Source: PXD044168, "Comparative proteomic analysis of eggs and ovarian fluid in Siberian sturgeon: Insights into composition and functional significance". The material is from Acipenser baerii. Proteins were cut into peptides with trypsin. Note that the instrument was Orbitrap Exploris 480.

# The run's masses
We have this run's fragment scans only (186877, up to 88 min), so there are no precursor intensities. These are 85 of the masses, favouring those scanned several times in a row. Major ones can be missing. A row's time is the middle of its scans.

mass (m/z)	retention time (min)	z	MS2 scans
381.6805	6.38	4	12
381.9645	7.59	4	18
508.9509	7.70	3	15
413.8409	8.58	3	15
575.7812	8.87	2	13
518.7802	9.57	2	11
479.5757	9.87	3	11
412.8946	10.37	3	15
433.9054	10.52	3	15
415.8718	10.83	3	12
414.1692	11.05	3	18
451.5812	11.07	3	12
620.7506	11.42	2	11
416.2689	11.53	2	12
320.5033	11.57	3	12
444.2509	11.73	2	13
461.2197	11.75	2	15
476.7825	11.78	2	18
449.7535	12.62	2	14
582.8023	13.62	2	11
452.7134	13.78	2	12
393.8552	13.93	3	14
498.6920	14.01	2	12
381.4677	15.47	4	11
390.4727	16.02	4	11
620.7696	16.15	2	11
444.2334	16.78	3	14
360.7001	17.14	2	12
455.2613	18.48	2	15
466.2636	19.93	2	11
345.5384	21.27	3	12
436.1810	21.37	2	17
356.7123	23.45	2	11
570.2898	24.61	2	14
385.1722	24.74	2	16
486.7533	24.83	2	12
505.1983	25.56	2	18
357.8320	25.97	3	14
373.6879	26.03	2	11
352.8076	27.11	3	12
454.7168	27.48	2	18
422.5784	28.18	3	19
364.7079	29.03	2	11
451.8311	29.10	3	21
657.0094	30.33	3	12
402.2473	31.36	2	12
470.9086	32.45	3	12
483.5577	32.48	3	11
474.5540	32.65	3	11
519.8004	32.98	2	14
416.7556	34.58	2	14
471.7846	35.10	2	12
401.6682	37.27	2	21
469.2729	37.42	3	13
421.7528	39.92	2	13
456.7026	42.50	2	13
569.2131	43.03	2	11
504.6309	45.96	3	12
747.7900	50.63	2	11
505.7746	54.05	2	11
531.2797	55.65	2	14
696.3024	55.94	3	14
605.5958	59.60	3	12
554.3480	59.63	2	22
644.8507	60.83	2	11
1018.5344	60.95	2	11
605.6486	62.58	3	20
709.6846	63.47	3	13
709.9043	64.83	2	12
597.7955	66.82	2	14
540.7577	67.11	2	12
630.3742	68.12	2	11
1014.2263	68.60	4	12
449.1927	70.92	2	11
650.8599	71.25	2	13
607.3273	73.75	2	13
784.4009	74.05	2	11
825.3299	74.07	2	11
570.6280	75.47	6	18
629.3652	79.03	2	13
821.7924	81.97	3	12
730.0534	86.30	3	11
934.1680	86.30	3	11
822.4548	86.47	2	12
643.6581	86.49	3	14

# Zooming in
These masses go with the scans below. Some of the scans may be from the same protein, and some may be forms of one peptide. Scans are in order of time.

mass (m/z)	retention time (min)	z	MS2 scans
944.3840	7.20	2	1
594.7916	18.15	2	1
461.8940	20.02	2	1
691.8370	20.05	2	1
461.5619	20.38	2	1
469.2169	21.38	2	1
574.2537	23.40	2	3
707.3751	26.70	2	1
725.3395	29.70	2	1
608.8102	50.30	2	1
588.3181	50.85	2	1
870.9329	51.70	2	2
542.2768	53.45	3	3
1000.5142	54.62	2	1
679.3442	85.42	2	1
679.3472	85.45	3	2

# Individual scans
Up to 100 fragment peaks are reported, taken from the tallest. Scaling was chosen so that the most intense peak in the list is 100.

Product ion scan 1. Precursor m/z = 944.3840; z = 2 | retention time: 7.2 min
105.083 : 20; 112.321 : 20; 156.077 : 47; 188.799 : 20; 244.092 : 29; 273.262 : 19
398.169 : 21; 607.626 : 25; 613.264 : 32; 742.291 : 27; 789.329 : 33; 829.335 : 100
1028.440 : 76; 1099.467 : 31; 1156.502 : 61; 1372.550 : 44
Possible identities:
- GSGADQSEGAAQSEEAEQH (confidence 0.90)
Peaks accounted for:
156.077,y1
613.264,y5
742.291,y6
829.335,y7
1028.440,y9
1099.467,y10
1156.502,y11
1372.550,y13
244.092,internal-DQ

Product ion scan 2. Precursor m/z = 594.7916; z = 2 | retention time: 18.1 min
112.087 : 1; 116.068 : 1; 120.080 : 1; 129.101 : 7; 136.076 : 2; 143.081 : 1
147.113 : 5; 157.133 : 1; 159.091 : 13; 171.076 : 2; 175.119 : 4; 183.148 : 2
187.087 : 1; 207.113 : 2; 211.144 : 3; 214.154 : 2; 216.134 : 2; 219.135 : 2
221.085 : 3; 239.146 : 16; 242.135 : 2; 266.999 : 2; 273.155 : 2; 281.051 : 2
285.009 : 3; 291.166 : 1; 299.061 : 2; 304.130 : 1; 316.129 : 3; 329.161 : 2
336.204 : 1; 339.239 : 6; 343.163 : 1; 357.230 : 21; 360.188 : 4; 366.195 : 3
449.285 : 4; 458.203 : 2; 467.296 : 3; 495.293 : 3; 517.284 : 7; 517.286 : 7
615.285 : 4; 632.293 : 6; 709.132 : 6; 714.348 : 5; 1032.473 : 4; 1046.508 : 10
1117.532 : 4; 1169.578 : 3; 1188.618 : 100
Possible identities:
- AAWEVDEGRR (confidence 0.99)
Peaks accounted for:
175.119,y1
517.284,y4
366.195,y6^2
1046.508,y8
1117.532,y9
143.081,b2
329.161,b3
458.203,b4
615.285,y5-17
714.348,y6-17
112.087,imm. R-17
159.091,imm. W

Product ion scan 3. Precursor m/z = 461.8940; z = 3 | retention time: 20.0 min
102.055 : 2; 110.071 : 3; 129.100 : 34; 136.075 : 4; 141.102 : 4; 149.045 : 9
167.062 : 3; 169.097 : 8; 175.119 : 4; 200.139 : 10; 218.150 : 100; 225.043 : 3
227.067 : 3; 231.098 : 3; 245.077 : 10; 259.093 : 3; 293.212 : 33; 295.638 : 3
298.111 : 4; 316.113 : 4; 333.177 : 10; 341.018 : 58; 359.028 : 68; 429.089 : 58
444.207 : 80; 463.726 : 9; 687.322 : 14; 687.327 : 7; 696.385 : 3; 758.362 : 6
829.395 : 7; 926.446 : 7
Possible identities:
- EEVVPAAPHYDR with an M+1 precursor (confidence 0.90)
Peaks accounted for:
175.119,y1
295.638,y4^2
687.322,y5
758.362,y6
829.395,y7
926.446,y8
463.726,y8^2
259.093,b2
102.055,a1
231.098,a2
110.071,imm. H
136.075,imm. Y

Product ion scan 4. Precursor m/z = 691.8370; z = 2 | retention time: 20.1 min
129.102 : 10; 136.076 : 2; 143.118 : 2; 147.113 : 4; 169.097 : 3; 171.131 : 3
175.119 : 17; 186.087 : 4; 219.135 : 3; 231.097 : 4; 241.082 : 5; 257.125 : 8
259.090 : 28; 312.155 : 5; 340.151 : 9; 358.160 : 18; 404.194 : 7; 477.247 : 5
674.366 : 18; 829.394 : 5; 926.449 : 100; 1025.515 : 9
Possible identities:
- EEVVPAAPHYDR (confidence 0.90)
Peaks accounted for:
175.119,y1
829.394,y7
926.449,y8
1025.515,y9
259.090,b2
358.160,b3
241.082,b2-18
340.151,b3-18
231.097,a2
169.097,internal-PA
136.076,imm. Y

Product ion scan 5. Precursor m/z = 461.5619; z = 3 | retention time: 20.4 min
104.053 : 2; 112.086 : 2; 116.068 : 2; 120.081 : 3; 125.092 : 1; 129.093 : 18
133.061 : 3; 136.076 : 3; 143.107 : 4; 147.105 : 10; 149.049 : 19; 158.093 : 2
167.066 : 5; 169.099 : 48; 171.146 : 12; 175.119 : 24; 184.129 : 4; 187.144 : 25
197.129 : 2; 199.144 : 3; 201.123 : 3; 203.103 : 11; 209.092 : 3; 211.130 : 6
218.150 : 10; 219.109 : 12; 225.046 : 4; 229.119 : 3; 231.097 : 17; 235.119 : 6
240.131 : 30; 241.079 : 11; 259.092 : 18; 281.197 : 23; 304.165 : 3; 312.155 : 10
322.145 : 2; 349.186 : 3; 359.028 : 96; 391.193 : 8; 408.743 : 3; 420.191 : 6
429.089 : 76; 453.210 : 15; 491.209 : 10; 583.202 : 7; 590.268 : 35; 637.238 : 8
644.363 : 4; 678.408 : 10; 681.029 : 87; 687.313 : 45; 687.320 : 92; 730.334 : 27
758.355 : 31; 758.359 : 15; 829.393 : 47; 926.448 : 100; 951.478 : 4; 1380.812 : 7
Same neutral mass as scan 4, in a different charge state and at about the same time. Recurring here: that scan's b2, y1, y7 and y8.
Possible identities:
- EEVVPAAPHYDR (confidence 0.99)
Peaks accounted for:
175.119,y1
453.210,y3
590.268,y4
687.320,y5
758.359,y6
829.393,y7
926.448,y8
259.092,b2
158.093,y1-17
241.079,b2-18
231.097,a2
112.086,imm. R-17
136.076,imm. Y

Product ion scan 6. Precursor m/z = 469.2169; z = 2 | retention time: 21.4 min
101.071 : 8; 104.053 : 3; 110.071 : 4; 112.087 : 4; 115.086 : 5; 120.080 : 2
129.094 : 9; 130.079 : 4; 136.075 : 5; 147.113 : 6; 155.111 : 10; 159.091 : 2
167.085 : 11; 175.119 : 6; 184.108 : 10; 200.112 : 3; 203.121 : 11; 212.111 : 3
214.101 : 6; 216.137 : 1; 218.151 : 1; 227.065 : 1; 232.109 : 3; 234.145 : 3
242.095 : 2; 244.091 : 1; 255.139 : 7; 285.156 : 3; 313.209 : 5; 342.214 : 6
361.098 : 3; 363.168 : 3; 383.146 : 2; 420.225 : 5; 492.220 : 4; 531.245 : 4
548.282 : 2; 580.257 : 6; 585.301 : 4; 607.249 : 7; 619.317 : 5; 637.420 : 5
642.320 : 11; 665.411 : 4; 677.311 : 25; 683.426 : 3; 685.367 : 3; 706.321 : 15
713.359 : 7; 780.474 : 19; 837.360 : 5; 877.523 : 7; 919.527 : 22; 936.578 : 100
Possible identities:
- VMVDEMGR with an M+1 precursor (confidence 0.90)
Peaks accounted for:
175.119,y1
492.220,y4
607.249,y5
706.321,y6
837.360,y7
203.121,a2
104.053,imm. M
112.087,imm. R-17

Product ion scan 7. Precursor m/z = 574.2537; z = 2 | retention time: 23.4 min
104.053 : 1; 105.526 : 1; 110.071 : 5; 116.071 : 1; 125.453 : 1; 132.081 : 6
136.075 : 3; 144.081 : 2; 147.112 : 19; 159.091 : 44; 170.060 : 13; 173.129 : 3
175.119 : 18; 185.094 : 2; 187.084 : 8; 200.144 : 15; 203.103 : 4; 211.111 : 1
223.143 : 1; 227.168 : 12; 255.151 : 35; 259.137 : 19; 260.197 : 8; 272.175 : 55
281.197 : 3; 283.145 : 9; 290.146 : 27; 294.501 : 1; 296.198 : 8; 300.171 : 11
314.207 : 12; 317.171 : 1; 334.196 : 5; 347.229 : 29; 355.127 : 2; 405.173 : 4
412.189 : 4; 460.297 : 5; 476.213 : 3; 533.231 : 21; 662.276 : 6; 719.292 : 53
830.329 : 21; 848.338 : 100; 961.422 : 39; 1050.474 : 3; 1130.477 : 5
Possible identities:
- WLEGEGADDR (confidence 0.99)
Peaks accounted for:
175.119,y1
290.146,y2
405.173,y3
476.213,y4
533.231,y5
662.276,y6
719.292,y7
848.338,y8
961.422,y9
300.171,b2
830.329,y8-18
272.175,a2
159.091,imm. W

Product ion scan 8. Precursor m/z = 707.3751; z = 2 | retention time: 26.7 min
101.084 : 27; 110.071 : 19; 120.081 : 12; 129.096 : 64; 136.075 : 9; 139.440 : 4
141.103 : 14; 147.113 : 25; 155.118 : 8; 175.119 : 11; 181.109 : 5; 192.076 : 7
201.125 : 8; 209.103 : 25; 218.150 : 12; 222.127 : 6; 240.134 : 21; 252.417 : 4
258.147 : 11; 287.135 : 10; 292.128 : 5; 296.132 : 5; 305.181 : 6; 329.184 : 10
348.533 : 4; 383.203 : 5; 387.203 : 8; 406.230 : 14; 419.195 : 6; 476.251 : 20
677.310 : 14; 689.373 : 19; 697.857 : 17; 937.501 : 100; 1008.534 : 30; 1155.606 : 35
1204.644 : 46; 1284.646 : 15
Possible identities:
- KEFAPYGTITSAK with an M+1 precursor (confidence 0.99)
Peaks accounted for:
147.113,y1
218.150,y2
305.181,y3
406.230,y4
937.501,y9
1008.534,y10
1155.606,y11
1284.646,y12
258.147,b2
476.251,b4
201.125,y2-17
240.134,b2-18
387.203,b3-18
419.195,internal-PYGT
120.081,imm. F
136.075,imm. Y

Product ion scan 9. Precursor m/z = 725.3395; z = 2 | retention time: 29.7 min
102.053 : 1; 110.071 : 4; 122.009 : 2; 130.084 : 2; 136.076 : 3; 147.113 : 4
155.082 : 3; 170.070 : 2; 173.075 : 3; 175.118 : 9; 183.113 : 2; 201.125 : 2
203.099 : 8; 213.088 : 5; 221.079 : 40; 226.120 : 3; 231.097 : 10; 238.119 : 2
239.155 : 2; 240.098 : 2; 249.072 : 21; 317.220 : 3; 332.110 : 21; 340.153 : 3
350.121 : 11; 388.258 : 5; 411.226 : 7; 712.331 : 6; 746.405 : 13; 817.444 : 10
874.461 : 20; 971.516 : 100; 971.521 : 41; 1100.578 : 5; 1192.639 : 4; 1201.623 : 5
Possible identities:
- C[Methylthio]VTEPGAGSDVAGIK (confidence 0.99)
Peaks accounted for:
147.113,y1
317.220,y3
388.258,y4
746.405,y8
817.444,y9
874.461,y10
971.516,y11
1100.578,y12
1201.623,y13
249.072,b2
350.121,b3
130.084,y1-17
332.110,b3-18
122.009,a1
221.079,a2
155.082,internal-PG
183.113,internal-VT-18
201.125,internal-VT
213.088,internal-TE-18
226.120,internal-PGA
231.097,internal-TE

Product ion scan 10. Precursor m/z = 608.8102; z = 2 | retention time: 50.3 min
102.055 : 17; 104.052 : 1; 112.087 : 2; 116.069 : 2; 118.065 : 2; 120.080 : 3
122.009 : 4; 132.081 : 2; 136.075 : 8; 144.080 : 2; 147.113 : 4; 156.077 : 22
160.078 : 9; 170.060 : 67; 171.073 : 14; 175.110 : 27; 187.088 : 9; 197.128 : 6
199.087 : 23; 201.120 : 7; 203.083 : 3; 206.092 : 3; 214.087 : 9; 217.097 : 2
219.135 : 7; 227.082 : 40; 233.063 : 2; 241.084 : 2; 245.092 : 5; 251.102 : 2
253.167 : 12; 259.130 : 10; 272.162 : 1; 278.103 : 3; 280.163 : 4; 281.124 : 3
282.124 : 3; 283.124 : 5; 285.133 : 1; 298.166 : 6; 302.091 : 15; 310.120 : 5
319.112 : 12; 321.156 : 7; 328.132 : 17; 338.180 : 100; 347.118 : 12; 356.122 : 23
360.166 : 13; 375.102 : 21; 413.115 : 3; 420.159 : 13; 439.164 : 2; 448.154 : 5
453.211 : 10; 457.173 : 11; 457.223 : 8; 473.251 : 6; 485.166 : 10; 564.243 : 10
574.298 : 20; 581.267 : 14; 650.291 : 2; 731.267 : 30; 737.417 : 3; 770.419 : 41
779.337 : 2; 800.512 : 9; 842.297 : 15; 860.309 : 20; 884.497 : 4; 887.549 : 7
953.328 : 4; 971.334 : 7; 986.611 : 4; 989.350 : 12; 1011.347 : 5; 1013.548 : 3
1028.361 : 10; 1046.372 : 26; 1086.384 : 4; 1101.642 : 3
Possible identities: unidentified

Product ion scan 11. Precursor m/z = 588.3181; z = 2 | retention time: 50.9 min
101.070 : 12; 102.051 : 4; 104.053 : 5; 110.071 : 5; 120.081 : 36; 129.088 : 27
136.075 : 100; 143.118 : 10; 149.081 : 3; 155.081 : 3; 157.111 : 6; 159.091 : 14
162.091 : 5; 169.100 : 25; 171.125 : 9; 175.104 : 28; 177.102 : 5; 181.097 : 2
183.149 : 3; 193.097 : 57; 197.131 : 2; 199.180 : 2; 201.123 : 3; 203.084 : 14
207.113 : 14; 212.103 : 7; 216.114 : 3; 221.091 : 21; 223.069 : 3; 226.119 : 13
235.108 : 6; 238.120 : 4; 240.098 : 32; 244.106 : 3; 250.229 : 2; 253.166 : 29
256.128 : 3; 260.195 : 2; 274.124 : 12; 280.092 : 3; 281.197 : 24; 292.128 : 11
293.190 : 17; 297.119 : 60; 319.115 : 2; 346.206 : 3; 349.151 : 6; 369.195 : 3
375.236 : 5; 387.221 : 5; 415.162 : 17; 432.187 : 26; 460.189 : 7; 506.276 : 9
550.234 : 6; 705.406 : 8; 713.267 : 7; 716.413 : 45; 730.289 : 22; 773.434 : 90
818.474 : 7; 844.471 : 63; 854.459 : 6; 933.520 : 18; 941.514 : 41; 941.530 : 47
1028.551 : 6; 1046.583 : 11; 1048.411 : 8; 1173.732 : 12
Possible identities:
- FSPAGPIMSIR (confidence 0.99)
Peaks accounted for:
375.236,y3
506.276,y4
716.413,y6
773.434,y7
387.221,y7^2
844.471,y8
941.530,y9
1028.551,y10
235.108,b2
207.113,a2
226.119,internal-PAG
238.120,internal-SPA-18
256.128,internal-SPA
104.053,imm. M
120.081,imm. F

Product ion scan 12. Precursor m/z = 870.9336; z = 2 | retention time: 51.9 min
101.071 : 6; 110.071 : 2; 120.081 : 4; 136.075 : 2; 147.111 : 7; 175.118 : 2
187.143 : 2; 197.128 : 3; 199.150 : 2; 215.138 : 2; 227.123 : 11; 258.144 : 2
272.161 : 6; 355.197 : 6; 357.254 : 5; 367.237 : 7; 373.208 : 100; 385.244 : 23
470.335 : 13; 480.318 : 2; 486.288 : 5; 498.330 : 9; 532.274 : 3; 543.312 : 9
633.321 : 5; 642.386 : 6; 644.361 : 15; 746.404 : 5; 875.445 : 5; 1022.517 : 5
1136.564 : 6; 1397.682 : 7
Possible identities:
- LTQGGFNFELTEQQK with an M+1 precursor (confidence 0.99)
Peaks accounted for:
147.111,y1
532.274,y4
633.321,y5
746.404,y6
875.445,y7
1022.517,y8
1136.564,y9
1397.682,y12
215.138,b2
258.144,y2-17
197.128,b2-18
187.143,a2
101.071,imm. Q
120.081,imm. F

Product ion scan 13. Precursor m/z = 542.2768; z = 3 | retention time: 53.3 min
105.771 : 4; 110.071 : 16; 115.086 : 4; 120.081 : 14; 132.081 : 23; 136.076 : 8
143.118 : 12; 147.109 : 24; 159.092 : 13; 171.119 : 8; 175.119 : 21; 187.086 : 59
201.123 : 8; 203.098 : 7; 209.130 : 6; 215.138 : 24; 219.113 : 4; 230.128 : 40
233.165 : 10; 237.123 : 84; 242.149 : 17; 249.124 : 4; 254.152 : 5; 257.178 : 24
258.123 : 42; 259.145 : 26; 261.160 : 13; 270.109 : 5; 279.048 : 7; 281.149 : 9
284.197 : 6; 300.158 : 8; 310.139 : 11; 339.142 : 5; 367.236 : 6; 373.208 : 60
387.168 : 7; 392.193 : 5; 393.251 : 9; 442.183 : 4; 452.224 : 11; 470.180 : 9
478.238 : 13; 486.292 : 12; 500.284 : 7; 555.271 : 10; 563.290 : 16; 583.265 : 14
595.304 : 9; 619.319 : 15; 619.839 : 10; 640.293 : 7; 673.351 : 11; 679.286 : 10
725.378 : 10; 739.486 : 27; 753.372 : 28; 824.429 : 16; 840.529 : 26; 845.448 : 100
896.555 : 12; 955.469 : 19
Possible identities:
- AWELGLMNSHIPEK (confidence 0.99)
Peaks accounted for:
373.208,y3
486.292,y4
824.429,y7
955.469,y8
478.238,y8^2
563.290,y10^2
619.839,y11^2
258.123,b2
387.168,b3
230.128,a2
284.197,internal-LGL
300.158,internal-ELG
339.142,internal-NSH
452.224,internal-NSHI
470.180,internal-MNSH
110.071,imm. H
159.092,imm. W

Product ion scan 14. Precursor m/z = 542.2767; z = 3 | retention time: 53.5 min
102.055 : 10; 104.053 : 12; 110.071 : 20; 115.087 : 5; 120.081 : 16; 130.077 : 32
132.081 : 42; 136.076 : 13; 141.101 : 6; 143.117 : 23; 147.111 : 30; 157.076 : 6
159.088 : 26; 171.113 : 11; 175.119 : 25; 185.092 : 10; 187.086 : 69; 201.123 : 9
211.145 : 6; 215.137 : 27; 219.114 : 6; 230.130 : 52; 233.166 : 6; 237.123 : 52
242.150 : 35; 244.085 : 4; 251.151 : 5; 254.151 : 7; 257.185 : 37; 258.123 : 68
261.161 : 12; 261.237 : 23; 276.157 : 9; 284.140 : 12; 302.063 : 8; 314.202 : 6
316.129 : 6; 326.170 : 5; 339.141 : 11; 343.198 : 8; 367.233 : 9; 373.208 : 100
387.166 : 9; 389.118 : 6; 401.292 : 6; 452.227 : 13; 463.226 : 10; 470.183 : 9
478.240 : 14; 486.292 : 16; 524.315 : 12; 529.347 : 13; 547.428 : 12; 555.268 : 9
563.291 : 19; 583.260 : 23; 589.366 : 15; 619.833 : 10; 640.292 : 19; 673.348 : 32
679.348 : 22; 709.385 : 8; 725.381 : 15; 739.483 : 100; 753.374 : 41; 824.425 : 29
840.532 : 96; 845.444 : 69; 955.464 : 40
The same precursor as scan 13 and at about the same time. Shared peaks include that scan's b3, y3, y4, y7, y8, y8^2, y10^2 and y11^2.
Possible identities:
- AWELGLMNSHIPEK (confidence 0.99)
Peaks accounted for:
147.111,y1
276.157,y2
373.208,y3
486.292,y4
824.425,y7
955.464,y8
478.240,y8^2
563.291,y10^2
619.833,y11^2
258.123,b2
387.166,b3
230.130,a2
339.141,internal-NSH
452.227,internal-NSHI
470.183,internal-MNSH
102.055,imm. E
104.053,imm. M
110.071,imm. H

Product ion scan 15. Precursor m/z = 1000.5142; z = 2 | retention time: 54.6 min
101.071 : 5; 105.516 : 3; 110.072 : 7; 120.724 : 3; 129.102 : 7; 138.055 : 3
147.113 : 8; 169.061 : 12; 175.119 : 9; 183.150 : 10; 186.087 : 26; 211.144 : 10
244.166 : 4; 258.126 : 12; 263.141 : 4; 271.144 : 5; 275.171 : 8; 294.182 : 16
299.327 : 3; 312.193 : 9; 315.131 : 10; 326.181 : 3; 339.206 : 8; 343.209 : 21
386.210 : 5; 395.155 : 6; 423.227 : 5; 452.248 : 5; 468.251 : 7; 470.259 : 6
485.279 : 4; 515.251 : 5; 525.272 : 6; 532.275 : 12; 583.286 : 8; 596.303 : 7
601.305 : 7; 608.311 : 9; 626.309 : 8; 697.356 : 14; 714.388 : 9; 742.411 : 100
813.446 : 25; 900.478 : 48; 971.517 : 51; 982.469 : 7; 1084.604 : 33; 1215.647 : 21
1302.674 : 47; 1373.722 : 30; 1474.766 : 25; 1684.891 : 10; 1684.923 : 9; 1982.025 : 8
Possible identities:
- GQEPLTASMLASAPLQEQK with an M+1 precursor (confidence 0.99)
Peaks accounted for:
147.113,y1
275.171,y2
532.275,y4
742.411,y6
813.446,y7
900.478,y8
971.517,y9
1084.604,y10
1215.647,y11
1302.674,y12
1373.722,y13
1474.766,y14
1684.891,y16
186.087,b2
315.131,b3
525.272,b5
626.309,b6
697.356,b7
129.102,y1-18
386.210,y3-18
515.251,y4-17
169.061,b2-17
395.155,b4-17
608.311,b6-18
183.150,internal-PL-28
211.144,internal-PL
294.182,internal-PLT-18
312.193,internal-PLT
339.206,internal-PLQ
470.259,internal-PLTAS
596.303,internal-PLQEQ
601.305,internal-PLTASM
101.071,imm. Q

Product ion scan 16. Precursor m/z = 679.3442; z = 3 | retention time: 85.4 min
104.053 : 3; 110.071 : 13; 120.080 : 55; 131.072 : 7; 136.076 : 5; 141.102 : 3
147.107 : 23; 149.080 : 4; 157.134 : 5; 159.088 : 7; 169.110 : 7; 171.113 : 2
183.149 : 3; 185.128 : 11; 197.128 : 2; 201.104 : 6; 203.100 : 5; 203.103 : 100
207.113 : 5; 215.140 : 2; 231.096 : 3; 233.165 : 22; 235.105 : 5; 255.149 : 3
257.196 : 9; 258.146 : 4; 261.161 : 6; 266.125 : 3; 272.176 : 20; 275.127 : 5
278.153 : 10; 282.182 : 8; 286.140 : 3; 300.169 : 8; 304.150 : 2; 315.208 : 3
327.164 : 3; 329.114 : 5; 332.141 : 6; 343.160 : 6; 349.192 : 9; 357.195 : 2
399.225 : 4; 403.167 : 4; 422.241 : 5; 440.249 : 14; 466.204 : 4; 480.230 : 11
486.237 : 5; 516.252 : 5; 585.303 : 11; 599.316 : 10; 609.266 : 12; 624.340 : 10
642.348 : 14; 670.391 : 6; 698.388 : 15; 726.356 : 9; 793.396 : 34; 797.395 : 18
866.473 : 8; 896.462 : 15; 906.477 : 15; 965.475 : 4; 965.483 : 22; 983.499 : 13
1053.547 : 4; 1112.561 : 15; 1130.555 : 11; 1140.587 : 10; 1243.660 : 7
Possible identities:
- FIAEHQAVSFLLAEMAMK (confidence 0.90)
Peaks accounted for:
278.153,y2
349.192,y3
480.230,y4
609.266,y5
793.396,y7
906.477,y8
1053.547,y9
1140.587,y10
261.161,b2
726.356,b6
797.395,b7
896.462,b8
983.499,b9
1130.555,b10
1243.660,b11
332.141,y6-17^2
965.483,b9-18
1112.561,b10-18
233.165,a2
157.134,internal-IA-28
171.113,internal-AV
185.128,internal-IA
207.113,internal-SF-28
235.105,internal-SF
258.146,internal-AVS
266.125,internal-HQ
403.167,internal-AEMA
466.204,internal-AEHQ
104.053,imm. M
110.071,imm. H
120.080,imm. F

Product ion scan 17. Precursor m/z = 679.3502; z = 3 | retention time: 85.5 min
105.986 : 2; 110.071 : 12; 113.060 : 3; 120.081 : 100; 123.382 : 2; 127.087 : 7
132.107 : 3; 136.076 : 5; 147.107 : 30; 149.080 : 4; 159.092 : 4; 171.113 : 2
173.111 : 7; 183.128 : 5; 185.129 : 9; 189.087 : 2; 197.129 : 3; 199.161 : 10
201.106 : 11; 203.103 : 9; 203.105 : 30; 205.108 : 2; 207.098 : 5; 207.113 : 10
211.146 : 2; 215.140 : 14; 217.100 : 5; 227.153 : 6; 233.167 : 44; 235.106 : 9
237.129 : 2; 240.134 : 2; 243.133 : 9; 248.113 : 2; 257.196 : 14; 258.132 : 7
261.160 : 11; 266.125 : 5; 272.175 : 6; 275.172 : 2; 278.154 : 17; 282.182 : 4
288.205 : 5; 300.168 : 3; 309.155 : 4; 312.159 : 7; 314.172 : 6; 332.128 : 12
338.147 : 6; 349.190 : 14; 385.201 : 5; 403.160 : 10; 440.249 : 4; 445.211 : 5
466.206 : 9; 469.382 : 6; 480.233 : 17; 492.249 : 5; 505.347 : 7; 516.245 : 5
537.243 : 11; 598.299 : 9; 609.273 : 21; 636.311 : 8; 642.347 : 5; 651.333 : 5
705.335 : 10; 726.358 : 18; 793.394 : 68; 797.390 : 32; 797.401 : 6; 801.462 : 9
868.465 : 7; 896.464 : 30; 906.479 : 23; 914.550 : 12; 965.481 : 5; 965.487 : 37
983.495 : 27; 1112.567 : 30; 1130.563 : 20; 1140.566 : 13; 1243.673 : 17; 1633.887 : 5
Same precursor as scan 16 and at about the same time. The peaks in common include scan 16's b9, b10, y2, y3, y4, y5, y7 and y8.
Possible identities:
- FIAEHQAVSFLLAEMAMK (confidence 0.99)
Peaks accounted for:
278.154,y2
349.190,y3
480.233,y4
609.273,y5
793.394,y7
906.479,y8
261.160,b2
598.299,b5
726.358,b6
797.390,b7
896.464,b8
983.495,b9
492.249,b9^2
1130.563,b10
965.487,b9-18
233.167,a2
868.465,a8
171.113,internal-AV
185.129,internal-IA
207.113,internal-SF-28
235.106,internal-SF
266.125,internal-HQ
314.172,internal-IAE
332.128,internal-AEM
338.147,internal-AEH
445.211,internal-LAEM
466.206,internal-AEHQ
110.071,imm. H
120.081,imm. F

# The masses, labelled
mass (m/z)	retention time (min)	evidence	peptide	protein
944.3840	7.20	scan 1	GSGADQSEGAAQSEEAEQH	Uncharacterized protein (A0A444UWJ7)
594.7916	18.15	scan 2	AAWEVDEGRR	Medium-chain specific acyl-CoA dehydrogenase, mitochondrial (A0A444U3W0)
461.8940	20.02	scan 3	EEVVPAAPHYDR with an M+1 precursor	Medium-chain specific acyl-CoA dehydrogenase, mitochondrial (A0A444U3W0)
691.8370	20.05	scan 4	EEVVPAAPHYDR	Medium-chain specific acyl-CoA dehydrogenase, mitochondrial (A0A444U3W0)
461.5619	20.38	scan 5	EEVVPAAPHYDR	Medium-chain specific acyl-CoA dehydrogenase, mitochondrial (A0A444U3W0)
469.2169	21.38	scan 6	VMVDEMGR with an M+1 precursor	epabp-a
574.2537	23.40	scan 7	WLEGEGADDR	Uncharacterized protein (A0A444UWJ7)
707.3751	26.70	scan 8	KEFAPYGTITSAK with an M+1 precursor	epabp-a
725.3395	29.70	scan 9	C[Methylthio]VTEPGAGSDVAGIK	Medium-chain specific acyl-CoA dehydrogenase, mitochondrial (A0A444U3W0)
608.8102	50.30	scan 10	not assigned	-
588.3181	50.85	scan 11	FSPAGPIMSIR	epabp-a
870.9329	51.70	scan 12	LTQGGFNFELTEQQK with an M+1 precursor	Medium-chain specific acyl-CoA dehydrogenase, mitochondrial (A0A444U3W0)
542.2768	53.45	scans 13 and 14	AWELGLMNSHIPEK	Medium-chain specific acyl-CoA dehydrogenase, mitochondrial (A0A444U3W0)
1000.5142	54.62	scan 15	GQEPLTASMLASAPLQEQK with an M+1 precursor	epabp-a
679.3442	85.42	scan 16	FIAEHQAVSFLLAEMAMK	Medium-chain specific acyl-CoA dehydrogenase, mitochondrial (A0A444U3W0)
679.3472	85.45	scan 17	FIAEHQAVSFLLAEMAMK	Medium-chain specific acyl-CoA dehydrogenase, mitochondrial (A0A444U3W0)

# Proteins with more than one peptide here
- Scans 1 and 7: 2 peptides of Uncharacterized protein (EOD39_20052, A0A444UWJ7, Acipenser ruthenus). These scans cover residues 124-142 and 144-153 of its 318 residues.
- Scans 2, 3, 4, 5, 9, 12, 13, 14, 16 and 17: 6 peptides of Medium-chain specific acyl-CoA dehydrogenase, mitochondrial (EOD39_2152, A0A444U3W0, Acipenser ruthenus). These scans cover residues 96-110, 122-133, 145-158, 223-237, 376-393 and 404-413 of its 1275 residues.
- Scans 6, 8, 11 and 15: 4 peptides of Embryonic polyadenylate-binding protein A-like isoform X3 (epabp-a, A0AAD8CTT0, Acipenser oxyrinchus). These scans cover residues 31-41, 251-258, 341-353 and 567-585 of its 652 residues.